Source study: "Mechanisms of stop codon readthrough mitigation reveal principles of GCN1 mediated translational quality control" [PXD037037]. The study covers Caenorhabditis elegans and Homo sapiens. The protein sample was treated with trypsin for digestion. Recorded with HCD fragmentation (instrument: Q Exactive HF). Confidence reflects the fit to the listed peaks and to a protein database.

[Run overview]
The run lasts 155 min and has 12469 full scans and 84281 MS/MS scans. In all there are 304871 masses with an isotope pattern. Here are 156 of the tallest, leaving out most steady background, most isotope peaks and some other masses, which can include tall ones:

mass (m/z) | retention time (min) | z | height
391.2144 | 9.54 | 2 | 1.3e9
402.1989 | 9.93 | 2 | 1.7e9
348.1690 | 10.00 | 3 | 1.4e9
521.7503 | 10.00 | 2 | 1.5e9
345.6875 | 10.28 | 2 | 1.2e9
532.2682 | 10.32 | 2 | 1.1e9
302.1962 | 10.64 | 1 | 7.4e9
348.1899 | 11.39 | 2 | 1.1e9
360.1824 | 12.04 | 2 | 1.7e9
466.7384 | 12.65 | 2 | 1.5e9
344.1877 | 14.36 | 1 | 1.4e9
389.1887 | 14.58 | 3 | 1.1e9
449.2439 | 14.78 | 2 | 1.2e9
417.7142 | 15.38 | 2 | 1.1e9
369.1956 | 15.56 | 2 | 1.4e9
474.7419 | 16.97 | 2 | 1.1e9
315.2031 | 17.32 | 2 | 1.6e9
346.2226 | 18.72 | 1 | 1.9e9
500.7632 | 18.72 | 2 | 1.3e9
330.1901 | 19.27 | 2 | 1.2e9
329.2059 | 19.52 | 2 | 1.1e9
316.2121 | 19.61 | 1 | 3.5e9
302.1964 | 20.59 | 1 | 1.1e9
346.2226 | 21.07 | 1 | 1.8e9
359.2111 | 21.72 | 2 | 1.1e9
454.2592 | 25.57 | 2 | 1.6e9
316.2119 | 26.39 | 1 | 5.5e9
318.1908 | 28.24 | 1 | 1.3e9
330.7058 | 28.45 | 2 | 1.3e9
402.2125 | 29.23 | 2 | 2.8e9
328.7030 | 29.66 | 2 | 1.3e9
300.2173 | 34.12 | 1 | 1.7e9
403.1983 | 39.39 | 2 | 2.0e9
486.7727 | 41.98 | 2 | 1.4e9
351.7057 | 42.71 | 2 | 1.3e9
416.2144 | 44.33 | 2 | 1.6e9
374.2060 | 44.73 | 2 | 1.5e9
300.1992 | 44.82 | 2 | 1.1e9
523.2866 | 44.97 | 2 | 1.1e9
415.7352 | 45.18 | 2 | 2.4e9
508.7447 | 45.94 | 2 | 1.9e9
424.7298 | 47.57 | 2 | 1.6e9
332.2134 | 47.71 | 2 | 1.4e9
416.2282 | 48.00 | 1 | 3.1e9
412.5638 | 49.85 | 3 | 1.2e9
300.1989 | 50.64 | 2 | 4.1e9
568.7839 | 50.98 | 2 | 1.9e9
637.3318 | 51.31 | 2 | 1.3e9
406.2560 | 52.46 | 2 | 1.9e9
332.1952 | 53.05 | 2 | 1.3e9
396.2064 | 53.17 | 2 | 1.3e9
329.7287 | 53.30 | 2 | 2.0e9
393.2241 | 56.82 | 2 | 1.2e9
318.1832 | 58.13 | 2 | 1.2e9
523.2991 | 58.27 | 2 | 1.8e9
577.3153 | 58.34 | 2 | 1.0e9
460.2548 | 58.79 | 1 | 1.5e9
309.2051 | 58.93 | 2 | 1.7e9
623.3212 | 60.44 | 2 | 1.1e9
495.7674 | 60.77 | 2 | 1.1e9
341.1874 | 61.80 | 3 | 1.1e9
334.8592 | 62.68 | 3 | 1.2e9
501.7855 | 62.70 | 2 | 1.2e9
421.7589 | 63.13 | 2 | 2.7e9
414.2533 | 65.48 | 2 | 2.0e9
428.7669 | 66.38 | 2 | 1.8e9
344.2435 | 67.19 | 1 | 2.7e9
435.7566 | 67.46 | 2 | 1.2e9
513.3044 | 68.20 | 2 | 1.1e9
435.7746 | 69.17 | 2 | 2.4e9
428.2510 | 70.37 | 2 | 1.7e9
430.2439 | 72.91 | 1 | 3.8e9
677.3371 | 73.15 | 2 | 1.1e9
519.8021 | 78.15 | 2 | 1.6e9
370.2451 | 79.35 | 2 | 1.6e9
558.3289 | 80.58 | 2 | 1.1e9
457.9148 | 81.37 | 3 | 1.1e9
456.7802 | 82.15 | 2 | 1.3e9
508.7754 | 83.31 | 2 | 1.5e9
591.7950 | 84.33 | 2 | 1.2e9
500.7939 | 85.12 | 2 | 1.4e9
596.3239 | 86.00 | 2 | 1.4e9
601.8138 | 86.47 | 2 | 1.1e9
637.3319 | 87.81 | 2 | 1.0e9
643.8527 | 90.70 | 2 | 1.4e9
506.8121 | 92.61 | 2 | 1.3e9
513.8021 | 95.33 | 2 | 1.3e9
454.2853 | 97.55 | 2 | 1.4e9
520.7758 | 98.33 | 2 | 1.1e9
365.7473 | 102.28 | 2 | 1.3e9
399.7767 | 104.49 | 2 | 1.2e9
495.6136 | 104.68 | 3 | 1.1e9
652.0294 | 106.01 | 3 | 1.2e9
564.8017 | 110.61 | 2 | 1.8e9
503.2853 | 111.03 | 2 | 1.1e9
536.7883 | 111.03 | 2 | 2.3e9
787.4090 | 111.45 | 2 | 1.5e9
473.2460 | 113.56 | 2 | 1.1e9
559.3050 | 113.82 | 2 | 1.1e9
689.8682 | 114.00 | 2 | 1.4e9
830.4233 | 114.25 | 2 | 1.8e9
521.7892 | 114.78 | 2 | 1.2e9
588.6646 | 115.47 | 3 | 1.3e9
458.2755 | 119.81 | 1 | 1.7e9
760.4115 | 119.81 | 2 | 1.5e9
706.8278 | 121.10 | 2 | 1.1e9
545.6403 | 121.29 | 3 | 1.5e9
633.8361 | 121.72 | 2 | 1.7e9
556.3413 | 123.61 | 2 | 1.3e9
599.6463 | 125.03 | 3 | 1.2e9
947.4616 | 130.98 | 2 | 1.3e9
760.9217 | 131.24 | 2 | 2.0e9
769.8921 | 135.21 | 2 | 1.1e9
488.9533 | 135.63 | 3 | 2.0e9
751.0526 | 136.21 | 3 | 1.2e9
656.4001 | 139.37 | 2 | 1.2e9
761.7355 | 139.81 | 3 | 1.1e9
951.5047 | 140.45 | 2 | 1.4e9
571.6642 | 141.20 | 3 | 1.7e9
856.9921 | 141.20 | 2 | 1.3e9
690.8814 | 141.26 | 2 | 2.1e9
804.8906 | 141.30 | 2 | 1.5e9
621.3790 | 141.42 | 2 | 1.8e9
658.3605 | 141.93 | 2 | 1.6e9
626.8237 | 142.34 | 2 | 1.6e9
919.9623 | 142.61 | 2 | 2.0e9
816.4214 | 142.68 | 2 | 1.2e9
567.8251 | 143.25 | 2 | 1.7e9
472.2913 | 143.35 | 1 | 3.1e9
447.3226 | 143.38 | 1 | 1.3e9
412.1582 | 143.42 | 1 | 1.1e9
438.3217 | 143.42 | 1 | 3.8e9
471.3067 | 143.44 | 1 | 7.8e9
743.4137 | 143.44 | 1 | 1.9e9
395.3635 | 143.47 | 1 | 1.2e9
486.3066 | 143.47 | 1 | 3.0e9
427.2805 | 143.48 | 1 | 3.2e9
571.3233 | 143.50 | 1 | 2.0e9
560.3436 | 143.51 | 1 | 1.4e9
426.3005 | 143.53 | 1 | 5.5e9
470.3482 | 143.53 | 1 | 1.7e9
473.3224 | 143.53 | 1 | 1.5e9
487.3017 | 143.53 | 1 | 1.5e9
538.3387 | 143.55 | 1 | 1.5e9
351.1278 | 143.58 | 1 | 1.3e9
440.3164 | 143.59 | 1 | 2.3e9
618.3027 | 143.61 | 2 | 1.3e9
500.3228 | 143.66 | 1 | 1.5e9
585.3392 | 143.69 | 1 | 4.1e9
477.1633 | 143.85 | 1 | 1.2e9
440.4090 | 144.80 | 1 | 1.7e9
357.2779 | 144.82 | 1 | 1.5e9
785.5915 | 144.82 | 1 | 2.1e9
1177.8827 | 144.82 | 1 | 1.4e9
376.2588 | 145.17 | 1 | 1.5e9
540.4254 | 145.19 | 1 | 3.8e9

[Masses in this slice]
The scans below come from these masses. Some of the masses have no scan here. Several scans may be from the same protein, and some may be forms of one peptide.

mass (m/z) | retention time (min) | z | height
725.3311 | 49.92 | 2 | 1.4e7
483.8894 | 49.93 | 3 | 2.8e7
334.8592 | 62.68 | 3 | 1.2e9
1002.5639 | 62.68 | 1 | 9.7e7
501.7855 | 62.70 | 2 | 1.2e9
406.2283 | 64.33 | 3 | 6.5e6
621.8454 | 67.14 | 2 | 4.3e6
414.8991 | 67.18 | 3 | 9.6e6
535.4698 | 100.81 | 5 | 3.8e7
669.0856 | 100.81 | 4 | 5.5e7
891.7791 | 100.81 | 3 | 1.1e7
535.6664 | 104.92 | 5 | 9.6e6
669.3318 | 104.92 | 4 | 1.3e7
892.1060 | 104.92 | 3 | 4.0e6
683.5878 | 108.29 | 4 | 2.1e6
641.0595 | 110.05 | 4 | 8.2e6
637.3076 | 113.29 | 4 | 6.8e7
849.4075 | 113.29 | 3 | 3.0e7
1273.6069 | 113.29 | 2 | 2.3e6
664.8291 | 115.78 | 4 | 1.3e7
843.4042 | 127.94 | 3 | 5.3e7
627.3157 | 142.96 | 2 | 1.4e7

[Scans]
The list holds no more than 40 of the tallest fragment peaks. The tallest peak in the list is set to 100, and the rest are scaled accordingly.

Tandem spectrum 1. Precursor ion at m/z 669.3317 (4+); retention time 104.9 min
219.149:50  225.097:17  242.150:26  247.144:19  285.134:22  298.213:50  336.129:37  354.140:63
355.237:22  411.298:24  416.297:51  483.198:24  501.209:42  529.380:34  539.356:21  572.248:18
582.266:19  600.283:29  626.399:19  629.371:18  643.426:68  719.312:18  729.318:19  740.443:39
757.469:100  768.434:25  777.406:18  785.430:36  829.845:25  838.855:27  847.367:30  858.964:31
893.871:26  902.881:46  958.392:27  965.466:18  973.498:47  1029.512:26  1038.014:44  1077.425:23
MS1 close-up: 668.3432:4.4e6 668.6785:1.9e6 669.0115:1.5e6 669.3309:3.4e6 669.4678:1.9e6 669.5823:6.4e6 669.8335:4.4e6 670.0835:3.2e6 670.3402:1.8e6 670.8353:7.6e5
Peak labels: int(FV-CO) = 219.15, int(QI) = 242.15, int(FV) = 247.14, int(HF) = 285.13, b3-H2O+ = 336.13, b3+ = 354.14, y3+ = 416.30, b4-H2O+ = 483.20, b4+ = 501.21, y4+ = 529.38, b5-H2O+ = 582.27, b5+ = 600.28, y5-NH3+ = 626.40, y5+ = 643.43, b6+ = 729.32, y6-NH3+ = 740.44, y6+ = 757.47, y13++ = 785.43, b15-H2O++ = 829.85, b15++ = 838.86, y14++ = 858.96, b16-H2O++ = 893.87, b16++ = 902.88, b9+ = 958.39, y17++ = 973.50, y18-NH3++ = 1029.51, y18++ = 1038.01
Peptide matches: {"TN(deam)HFVEGGDFGNREDQINNLLRK": "firm"}
Protein: Large ribosomal subunit protein uL30 (rpl-7, O01802)

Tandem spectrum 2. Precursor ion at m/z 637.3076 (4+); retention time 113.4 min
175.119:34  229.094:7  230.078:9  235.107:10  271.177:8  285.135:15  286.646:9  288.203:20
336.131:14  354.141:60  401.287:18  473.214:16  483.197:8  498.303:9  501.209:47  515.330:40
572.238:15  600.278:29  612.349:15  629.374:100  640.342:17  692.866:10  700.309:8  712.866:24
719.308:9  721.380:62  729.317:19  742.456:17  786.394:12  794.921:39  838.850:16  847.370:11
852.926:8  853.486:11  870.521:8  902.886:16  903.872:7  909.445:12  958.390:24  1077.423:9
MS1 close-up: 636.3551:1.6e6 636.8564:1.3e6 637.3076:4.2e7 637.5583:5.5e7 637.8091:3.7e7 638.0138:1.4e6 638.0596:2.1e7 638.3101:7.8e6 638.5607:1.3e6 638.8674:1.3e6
Compared with scan 1, this peptide measures about 128.10 Da lighter. Shared peaks include scan 1's b3+, b4+, b5+, b6+, b9+, b15++ and b16++. Moved by the same mass, divided by the ion's charge: scan 1's y3+ to 288.20 (y2+ here), y4+ to 401.29 (y3+ here), y5+ to 515.33 (y4+ here), y6+ to 629.37 (y5+ here), y13++ to 721.38 (y12++ here).
Peak labels: y1+ = 175.12, int(NN) = 229.09, int(GGD) = 230.08, y2-NH3+ = 271.18, int(HF) = 285.14, y2+ = 288.20, b3-H2O+ = 336.13, b3+ = 354.14, y3+ = 401.29, a4+ = 473.21, b4-H2O+ = 483.20, y4-NH3+ = 498.30, b4+ = 501.21, y4+ = 515.33, b5+ = 600.28, y5-NH3+ = 612.35, y5+ = 629.37, y11++ = 692.87, y12-NH3++ = 712.87, y12++ = 721.38, b6+ = 729.32, y6+ = 742.46, y13-NH3++ = 786.39, y13++ = 794.92, b15++ = 838.85, y7-NH3+ = 853.49, y7+ = 870.52, b16++ = 902.89, y16++ = 909.45, b9+ = 958.39
Peptide matches: {"TN(deam)HFVEGGDFGNREDQINNLLR": "good"}
Protein: Large ribosomal subunit protein uL30 (rpl-7, O01802)

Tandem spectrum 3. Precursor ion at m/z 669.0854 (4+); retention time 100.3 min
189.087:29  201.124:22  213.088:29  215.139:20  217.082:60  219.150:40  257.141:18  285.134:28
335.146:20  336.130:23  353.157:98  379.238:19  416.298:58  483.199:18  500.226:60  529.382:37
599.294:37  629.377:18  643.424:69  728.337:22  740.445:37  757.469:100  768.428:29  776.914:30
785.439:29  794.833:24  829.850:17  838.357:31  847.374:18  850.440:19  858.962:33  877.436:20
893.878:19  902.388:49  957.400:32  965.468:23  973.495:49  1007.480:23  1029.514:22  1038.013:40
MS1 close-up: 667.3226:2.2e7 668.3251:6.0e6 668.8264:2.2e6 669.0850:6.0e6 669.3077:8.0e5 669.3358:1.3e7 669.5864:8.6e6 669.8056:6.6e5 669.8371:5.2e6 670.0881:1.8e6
Against scan 1, the neutral mass is about 0.99 Da lighter. Recurring here: scan 1's y3+, y4+, y5+, y6+, y14++, y17++ and y18++. Moved by the same mass: scan 1's b3+ to 353.16, b4+ to 500.23, b5+ to 599.29, b6+ to 728.34, b9+ to 957.40.
Peak labels: int(HF-CO) = 257.14, int(HF) = 285.13, b3-H2O+ = 335.15, b3-NH3+ = 336.13, b3+ = 353.16, y6++ = 379.24, y3+ = 416.30, b4-NH3+ = 483.20, b4+ = 500.23, y4+ = 529.38, b5+ = 599.29, y5+ = 643.42, b6+ = 728.34, y6-NH3+ = 740.45, y6+ = 757.47, y13-NH3++ = 776.91, b15-NH3++ = 829.85, b15++ = 838.36, y14-NH3++ = 850.44, y14++ = 858.96, b16-NH3++ = 893.88, b16++ = 902.39, b9+ = 957.40, y17++ = 973.50, y18-NH3++ = 1029.51, y18++ = 1038.01
Peptide matches: {"TNHFVEGGDFGNREDQINNLLRK": "firm"}
Protein: Large ribosomal subunit protein uL30 (rpl-7, O01802)

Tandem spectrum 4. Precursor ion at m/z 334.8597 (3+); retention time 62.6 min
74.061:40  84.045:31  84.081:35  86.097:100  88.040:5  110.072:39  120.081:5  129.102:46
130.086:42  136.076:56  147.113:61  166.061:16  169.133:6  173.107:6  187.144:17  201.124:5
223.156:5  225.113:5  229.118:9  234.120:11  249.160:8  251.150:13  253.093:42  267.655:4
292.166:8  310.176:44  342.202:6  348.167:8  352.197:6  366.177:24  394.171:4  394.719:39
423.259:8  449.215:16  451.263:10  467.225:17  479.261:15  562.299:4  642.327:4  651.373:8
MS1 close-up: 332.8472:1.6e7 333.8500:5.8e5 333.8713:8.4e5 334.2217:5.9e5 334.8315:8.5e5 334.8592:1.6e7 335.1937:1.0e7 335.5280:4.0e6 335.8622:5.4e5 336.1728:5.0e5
Peak labels: y1++ = 74.06, immonium K-NH3 = 84.08, immonium L/I = 86.10, immonium D = 88.04, immonium H = 110.07, y1-H2O+ = 129.10, y1-NH3+ = 130.09, immonium Y = 136.08, y1+ = 147.11, a2+ = 187.14, int(DL-CO) = 201.12, int(IH-CO) = 223.16, b4-H2O++ = 225.11, int(DL) = 229.12, b4++ = 234.12, int(IH) = 251.15, int(HD) = 253.09, y2-H2O+ = 292.17, y2+ = 310.18, int(DLL) = 342.20, b3+ = 352.20, int(IHD) = 366.18, y6++ = 394.72, y3+ = 423.26, b4-H2O+ = 449.22, y7++ = 451.26, b4+ = 467.23, int(IHDL) = 479.26, b5-H2O+ = 562.30, y5+ = 651.37
Peptide matches: {"TIHDLLYK": "firm"}
Protein: Large ribosomal subunit protein uL30 (rpl-7, O01802)

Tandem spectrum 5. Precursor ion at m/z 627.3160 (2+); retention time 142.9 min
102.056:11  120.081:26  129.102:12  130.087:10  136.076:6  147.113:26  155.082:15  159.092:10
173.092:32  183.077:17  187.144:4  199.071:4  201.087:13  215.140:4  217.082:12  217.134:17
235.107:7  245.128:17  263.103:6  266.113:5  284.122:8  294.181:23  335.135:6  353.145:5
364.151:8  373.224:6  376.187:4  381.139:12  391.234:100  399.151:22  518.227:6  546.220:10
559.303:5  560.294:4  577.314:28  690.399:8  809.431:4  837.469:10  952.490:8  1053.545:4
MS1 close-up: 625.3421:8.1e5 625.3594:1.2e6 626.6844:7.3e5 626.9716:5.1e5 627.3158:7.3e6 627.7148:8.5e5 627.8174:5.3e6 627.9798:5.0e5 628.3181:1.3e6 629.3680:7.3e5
Peak labels: a1+ = 102.06, immonium F = 120.08, y1-H2O+ = 129.10, y1-NH3+ = 130.09, y1+ = 147.11, immonium W = 159.09, a2+ = 173.09, b2-H2O+ = 183.08, int(TN(deam)-H2O) = 199.07, b2+ = 201.09, int(TN(deam)) = 217.08, int(PF-CO) = 217.13, int(N(deam)F-CO) = 235.11, int(PF) = 245.13, int(N(deam)F) = 263.10, b3-H2O+ = 284.12, y2+ = 294.18, int(TN(deam)F) = 364.15, y3-H2O+ = 373.22, int(N(deam)FL) = 376.19, y3+ = 391.23, b4-H2O+ = 399.15, b5-H2O+ = 546.22, y4-H2O+ = 559.30, y4+ = 577.31, y5+ = 690.40, y6+ = 837.47, y7+ = 952.49, y8+ = 1053.55
Peptide matches: {"EATN(deam)FLWPFK": "firm"}
Protein: Large ribosomal subunit protein uL30 (rpl-7, O01802)

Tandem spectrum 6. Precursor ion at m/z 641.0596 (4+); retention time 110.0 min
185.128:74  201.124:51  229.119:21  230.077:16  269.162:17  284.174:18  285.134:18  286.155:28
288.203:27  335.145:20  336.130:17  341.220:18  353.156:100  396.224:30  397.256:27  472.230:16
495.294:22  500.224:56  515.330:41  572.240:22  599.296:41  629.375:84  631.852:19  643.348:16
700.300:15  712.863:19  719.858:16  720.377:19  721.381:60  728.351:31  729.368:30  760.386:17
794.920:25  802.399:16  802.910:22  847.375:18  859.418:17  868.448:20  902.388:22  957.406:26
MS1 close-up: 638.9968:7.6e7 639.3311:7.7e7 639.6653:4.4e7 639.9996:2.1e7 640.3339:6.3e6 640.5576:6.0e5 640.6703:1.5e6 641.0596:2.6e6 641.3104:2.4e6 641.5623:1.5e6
Peak labels: -
Peptide matches: unidentified

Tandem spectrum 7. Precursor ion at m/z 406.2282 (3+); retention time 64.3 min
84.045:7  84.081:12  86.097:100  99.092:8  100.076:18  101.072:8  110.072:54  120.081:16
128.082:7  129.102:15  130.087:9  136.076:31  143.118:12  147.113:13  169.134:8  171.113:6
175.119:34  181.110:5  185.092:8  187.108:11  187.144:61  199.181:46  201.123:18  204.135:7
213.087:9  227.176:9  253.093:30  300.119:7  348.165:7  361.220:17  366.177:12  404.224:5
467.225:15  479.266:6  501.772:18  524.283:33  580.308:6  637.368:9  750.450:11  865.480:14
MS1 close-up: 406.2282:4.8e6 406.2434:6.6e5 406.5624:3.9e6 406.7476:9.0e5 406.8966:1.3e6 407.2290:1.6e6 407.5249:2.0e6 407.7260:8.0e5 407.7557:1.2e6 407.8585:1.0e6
Relative to scan 4, the neutral mass is about 214.11 Da heavier. The peaks in common include that scan's b4+. Moved by the same mass, divided by the ion's charge: that scan's y1+ to 361.22 (y2+ here), y2+ to 524.28 (y3+ here), y3+ to 637.37 (y4+ here), y5+ to 865.48 (y6+ here), y6++ to 501.77 (y7++ here).
Peak labels: immonium L/I = 86.10, immonium H = 110.07, immonium Y = 136.08, y1+ = 175.12, a2+ = 187.14, int(LL-CO) = 199.18, int(LL) = 227.18, int(HD) = 253.09, y2+ = 361.22, int(IHD) = 366.18, b4+ = 467.23, y7++ = 501.77, y3+ = 524.28, b5+ = 580.31, y4+ = 637.37, y5+ = 750.45, y6+ = 865.48
Peptide matches: {"TIHDLLYK(cm)R": "fair"}
Protein: Large ribosomal subunit protein uL30 (rpl-7, O01802), if the peptide is right

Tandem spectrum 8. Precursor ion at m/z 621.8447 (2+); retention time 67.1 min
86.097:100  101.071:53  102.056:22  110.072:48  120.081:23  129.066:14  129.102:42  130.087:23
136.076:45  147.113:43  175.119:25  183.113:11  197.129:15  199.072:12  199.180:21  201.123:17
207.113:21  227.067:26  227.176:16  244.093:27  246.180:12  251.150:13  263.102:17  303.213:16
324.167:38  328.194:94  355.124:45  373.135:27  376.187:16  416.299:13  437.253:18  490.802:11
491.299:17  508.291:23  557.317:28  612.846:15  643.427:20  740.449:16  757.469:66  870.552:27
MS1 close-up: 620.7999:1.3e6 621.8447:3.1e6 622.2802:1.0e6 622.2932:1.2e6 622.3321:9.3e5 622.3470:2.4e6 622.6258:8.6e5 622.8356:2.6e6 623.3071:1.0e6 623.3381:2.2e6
Relative to scan 3, the neutral mass is about 1430.64 Da lighter. Recurring here: that scan's y3+, y5+ and y6+.
Peak labels: immonium L/I = 86.10, immonium Q = 101.07, a1+ = 102.06, y1-H2O+ = 129.10, y1-NH3+ = 130.09, y1+ = 147.11, int(LL-CO) = 199.18, b2-H2O+ = 227.07, int(LL) = 227.18, int(DQ) = 244.09, y2+ = 303.21, b3-H2O+ = 355.12, b3+ = 373.14, y3+ = 416.30, y8-NH3++ = 491.30, y9++ = 557.32, y5+ = 643.43, y6-NH3+ = 740.45, y6+ = 757.47, y7+ = 870.55
Peptide matches: {"EDQINNLLRK": "firm"}
Protein: Large ribosomal subunit protein uL30 (rpl-7, O01802)

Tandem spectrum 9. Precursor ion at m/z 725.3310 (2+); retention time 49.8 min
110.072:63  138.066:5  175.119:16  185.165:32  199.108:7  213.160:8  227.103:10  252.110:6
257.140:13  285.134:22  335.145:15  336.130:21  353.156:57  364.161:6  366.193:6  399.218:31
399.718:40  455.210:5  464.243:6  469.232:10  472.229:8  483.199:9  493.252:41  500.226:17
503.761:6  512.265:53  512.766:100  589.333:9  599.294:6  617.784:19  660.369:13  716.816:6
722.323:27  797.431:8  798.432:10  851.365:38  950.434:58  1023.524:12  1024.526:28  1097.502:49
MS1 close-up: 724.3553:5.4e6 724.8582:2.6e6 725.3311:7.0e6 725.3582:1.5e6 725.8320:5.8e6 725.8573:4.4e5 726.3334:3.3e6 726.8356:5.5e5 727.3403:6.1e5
Relative to scan 3, the neutral mass is about 1223.67 Da lighter. Recurring here: scan 3's b3+, b4+ and b5+.
Peak labels: immonium H = 110.07, y1+ = 175.12, int(NH) = 252.11, int(HF-CO) = 257.14, int(HF) = 285.13, b3-H2O+ = 335.15, b3-NH3+ = 336.13, b3+ = 353.16, a4+ = 472.23, b4-NH3+ = 483.20, y4+ = 493.25, b4+ = 500.23, b5+ = 599.29, y11++ = 617.78, prec-NH3++ = 716.82, y7+ = 722.32, y8+ = 851.37, y9+ = 950.43, y10+ = 1097.50
Peptide matches: {"TNHFVEGGDFGNR": "firm"}
Protein: Large ribosomal subunit protein uL30 (rpl-7, O01802)

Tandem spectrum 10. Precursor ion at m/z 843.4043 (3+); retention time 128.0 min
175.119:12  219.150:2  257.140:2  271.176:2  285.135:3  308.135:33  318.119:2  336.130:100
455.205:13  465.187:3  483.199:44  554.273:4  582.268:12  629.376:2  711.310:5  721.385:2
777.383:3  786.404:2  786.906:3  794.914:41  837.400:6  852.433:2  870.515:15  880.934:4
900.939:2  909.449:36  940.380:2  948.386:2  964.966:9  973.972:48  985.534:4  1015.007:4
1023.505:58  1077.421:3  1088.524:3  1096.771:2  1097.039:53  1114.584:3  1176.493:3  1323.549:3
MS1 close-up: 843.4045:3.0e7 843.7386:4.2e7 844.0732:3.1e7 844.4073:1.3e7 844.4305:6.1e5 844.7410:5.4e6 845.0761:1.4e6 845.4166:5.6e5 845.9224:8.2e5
Compared with scan 2, this peptide measures about 18.01 Da lighter. The peaks in common include that scan's y1+, y5+, y7+, y12++, y13++ and y16++. Shifted by that mass: that scan's b3+ to 336.13, b4+ to 483.20, b5+ to 582.27, b6+ to 711.31, b9+ to 940.38.
Peak labels: y1+ = 175.12, int(HF-CO) = 257.14, y2-NH3+ = 271.18, int(HF) = 285.14, a3+ = 308.14, b3-H2O+ = 318.12, b3+ = 336.13, a4+ = 455.21, b4-H2O+ = 465.19, b4+ = 483.20, a5+ = 554.27, b5+ = 582.27, y5+ = 629.38, b6+ = 711.31, y12++ = 721.39, y20+++ = 777.38, y13-NH3++ = 786.40, y13-NH3++ iso1 = 786.91, y13++ = 794.91, prec-H2O+++ = 837.40, y14++ = 852.43, y7+ = 870.52, y15++ = 880.93, y16-NH3++ = 900.94, y16++ = 909.45, b9+ = 940.38, y17-H2O++ = 964.97, y17++ = 973.97, y18++ = 1023.51, y19-NH3++ = 1088.52, y19++ = 1097.04, y9+ = 1114.58
Peptide matches: {"TN(-nh3)HFVEGGDFGNREDQINNLLR": "fair"}
Protein: Large ribosomal subunit protein uL30 (rpl-7, O01802), if the peptide is right

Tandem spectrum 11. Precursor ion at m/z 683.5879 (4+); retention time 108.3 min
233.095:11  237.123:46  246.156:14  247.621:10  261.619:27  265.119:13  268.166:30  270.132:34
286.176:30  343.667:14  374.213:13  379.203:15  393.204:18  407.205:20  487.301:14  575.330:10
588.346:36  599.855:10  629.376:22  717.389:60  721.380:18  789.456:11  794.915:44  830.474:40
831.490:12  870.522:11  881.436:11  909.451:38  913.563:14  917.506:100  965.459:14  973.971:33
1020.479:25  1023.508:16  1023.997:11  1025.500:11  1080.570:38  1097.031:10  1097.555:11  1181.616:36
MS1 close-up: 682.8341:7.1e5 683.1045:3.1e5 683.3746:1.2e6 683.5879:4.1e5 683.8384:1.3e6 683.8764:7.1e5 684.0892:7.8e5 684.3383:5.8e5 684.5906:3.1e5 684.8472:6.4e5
Peak labels: b4-NH3++ = 261.62, b4++ = 270.13, b5++ = 343.67, b6++ = 393.20, y5+ = 629.38, y12++ = 721.38, y13++ = 794.92, y7+ = 870.52, y16++ = 909.45, y17-NH3++ = 965.46, y17++ = 973.97, y18++ = 1023.51, y19++ = 1097.03, y9-NH3+ = 1097.56
Peptide matches: {"K(cm)TNHFVEGGDFGNREDQINNLLR": "speculative"}
Protein: Large ribosomal subunit protein uL30 (rpl-7, O01802), if the peptide is right

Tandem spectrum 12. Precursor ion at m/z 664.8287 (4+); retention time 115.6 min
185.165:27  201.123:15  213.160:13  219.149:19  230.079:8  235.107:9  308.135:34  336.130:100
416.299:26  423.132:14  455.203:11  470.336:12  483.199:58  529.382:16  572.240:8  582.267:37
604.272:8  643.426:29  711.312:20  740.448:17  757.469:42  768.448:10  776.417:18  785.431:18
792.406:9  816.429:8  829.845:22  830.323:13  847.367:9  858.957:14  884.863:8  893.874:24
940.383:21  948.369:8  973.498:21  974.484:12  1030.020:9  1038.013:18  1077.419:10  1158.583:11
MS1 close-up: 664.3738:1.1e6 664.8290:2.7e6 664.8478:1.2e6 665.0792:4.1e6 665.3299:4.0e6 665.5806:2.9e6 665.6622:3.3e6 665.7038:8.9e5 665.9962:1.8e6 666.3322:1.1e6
Compared with scan 3, the neutral mass is about 17.03 Da lighter. The peaks in common include that scan's y3+, y4+, y5+, y6+, y14++, y17++ and y18++. Shifted by that mass: that scan's b3+ to 336.13, b4+ to 483.20, b5+ to 582.27, b6+ to 711.31, b9+ to 940.38.
Peak labels: int(GGD) = 230.08, a3+ = 308.14, b3+ = 336.13, y3+ = 416.30, a4+ = 455.20, b4+ = 483.20, y4+ = 529.38, b5+ = 582.27, y5+ = 643.43, b6+ = 711.31, y6-NH3+ = 740.45, y6+ = 757.47, y13-H2O++ = 776.42, y13++ = 785.43, b15++ = 829.85, y14++ = 858.96, b16-H2O++ = 884.86, b16++ = 893.87, b9+ = 940.38, y17++ = 973.50, y18++ = 1038.01
Peptide matches: {"TN(-nh3)HFVEGGDFGNREDQINNLLRK": "fair"}
Protein: Large ribosomal subunit protein uL30 (rpl-7, O01802), if the peptide is right

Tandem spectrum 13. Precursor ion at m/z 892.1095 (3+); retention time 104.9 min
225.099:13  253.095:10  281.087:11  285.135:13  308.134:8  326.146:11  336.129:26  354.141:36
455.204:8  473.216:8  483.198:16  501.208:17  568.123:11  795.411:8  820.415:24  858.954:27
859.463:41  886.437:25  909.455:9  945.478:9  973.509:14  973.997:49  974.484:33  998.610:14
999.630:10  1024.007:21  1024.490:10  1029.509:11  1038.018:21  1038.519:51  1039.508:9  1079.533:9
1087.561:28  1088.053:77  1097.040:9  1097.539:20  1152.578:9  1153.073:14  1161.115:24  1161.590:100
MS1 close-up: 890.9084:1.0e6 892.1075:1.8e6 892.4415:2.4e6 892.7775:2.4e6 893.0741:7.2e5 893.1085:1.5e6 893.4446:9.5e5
Against scan 3, this peptide measures about 0.99 Da heavier. Moved by the same mass, divided by the ion's charge: that scan's y14++ to 859.46, y17++ to 974.00, y18++ to 1038.52.
Peak labels: int(HF) = 285.14, b3-NH3+ = 336.13, y21+++ = 820.42, y14++ = 859.46, prec-NH3+++ = 886.44, y16++ = 945.48, y17++ = 974.00, y18-H2O++ = 1029.51, y18++ = 1038.52, y19-NH3++ = 1079.53, y19++ = 1088.05, y20-H2O++ = 1152.58, y20-NH3++ = 1153.07, y20++ = 1161.59
Peptide matches: {"TNHFVEGGDFGN(deam)REDQINNLLRK": "tentative", "TNHFVEGGDFGNREDQINN(deam)LLRK": "speculative", "TN(deam)HFVEGGDFGNREDQINNLLRK": "speculative"}
Positional isomers that this scan does not fully resolve.
Protein: Large ribosomal subunit protein uL30 (rpl-7, O01802), if the peptide is right

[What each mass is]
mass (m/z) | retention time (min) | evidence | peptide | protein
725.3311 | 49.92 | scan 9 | TNHFVEGGDFGNR | rpl-7
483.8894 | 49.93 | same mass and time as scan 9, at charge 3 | TNHFVEGGDFGNR | rpl-7
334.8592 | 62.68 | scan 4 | TIHDLLYK | rpl-7
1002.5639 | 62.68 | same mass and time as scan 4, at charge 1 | TIHDLLYK | rpl-7
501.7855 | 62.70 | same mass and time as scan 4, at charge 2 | TIHDLLYK | rpl-7
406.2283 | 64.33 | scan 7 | TIHDLLYK(cm)R (uncertain) | rpl-7, if the peptide is right
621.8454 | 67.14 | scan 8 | EDQINNLLRK | rpl-7
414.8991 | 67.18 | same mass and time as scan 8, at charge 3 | EDQINNLLRK | rpl-7
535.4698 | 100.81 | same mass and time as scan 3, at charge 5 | TNHFVEGGDFGNREDQINNLLRK | rpl-7
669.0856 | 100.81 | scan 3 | TNHFVEGGDFGNREDQINNLLRK | rpl-7
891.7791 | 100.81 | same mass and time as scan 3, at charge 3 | TNHFVEGGDFGNREDQINNLLRK | rpl-7
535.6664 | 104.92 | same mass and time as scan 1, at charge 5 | TN(deam)HFVEGGDFGNREDQINNLLRK | rpl-7
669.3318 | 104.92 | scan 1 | TN(deam)HFVEGGDFGNREDQINNLLRK | rpl-7
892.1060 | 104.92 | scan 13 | TNHFVEGGDFGN(deam)REDQINNLLRK (uncertain) | rpl-7, if the peptide is right
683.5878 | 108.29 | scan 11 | K(cm)TNHFVEGGDFGNREDQINNLLR (only a guess) | rpl-7, if the peptide is right
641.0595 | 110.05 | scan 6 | no label | -
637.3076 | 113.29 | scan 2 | TN(deam)HFVEGGDFGNREDQINNLLR | rpl-7
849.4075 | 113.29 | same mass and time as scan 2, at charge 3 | TN(deam)HFVEGGDFGNREDQINNLLR | rpl-7
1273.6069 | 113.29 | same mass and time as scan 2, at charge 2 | TN(deam)HFVEGGDFGNREDQINNLLR | rpl-7
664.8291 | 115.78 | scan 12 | TN(-nh3)HFVEGGDFGNREDQINNLLRK (uncertain) | rpl-7, if the peptide is right
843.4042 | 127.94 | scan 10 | TN(-nh3)HFVEGGDFGNREDQINNLLR (uncertain) | rpl-7, if the peptide is right
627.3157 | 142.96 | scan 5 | EATN(deam)FLWPFK | rpl-7

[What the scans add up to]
- Scans 1, 2, 3, 4, 5, 8 and 9: 6 peptides of Large ribosomal subunit protein uL30 (rpl-7, O01802). These scans cover residues 145-152, 199-208 and 220-242 of its 244 residues. Scans 7, 10, 11, 12 and 13 may belong here too.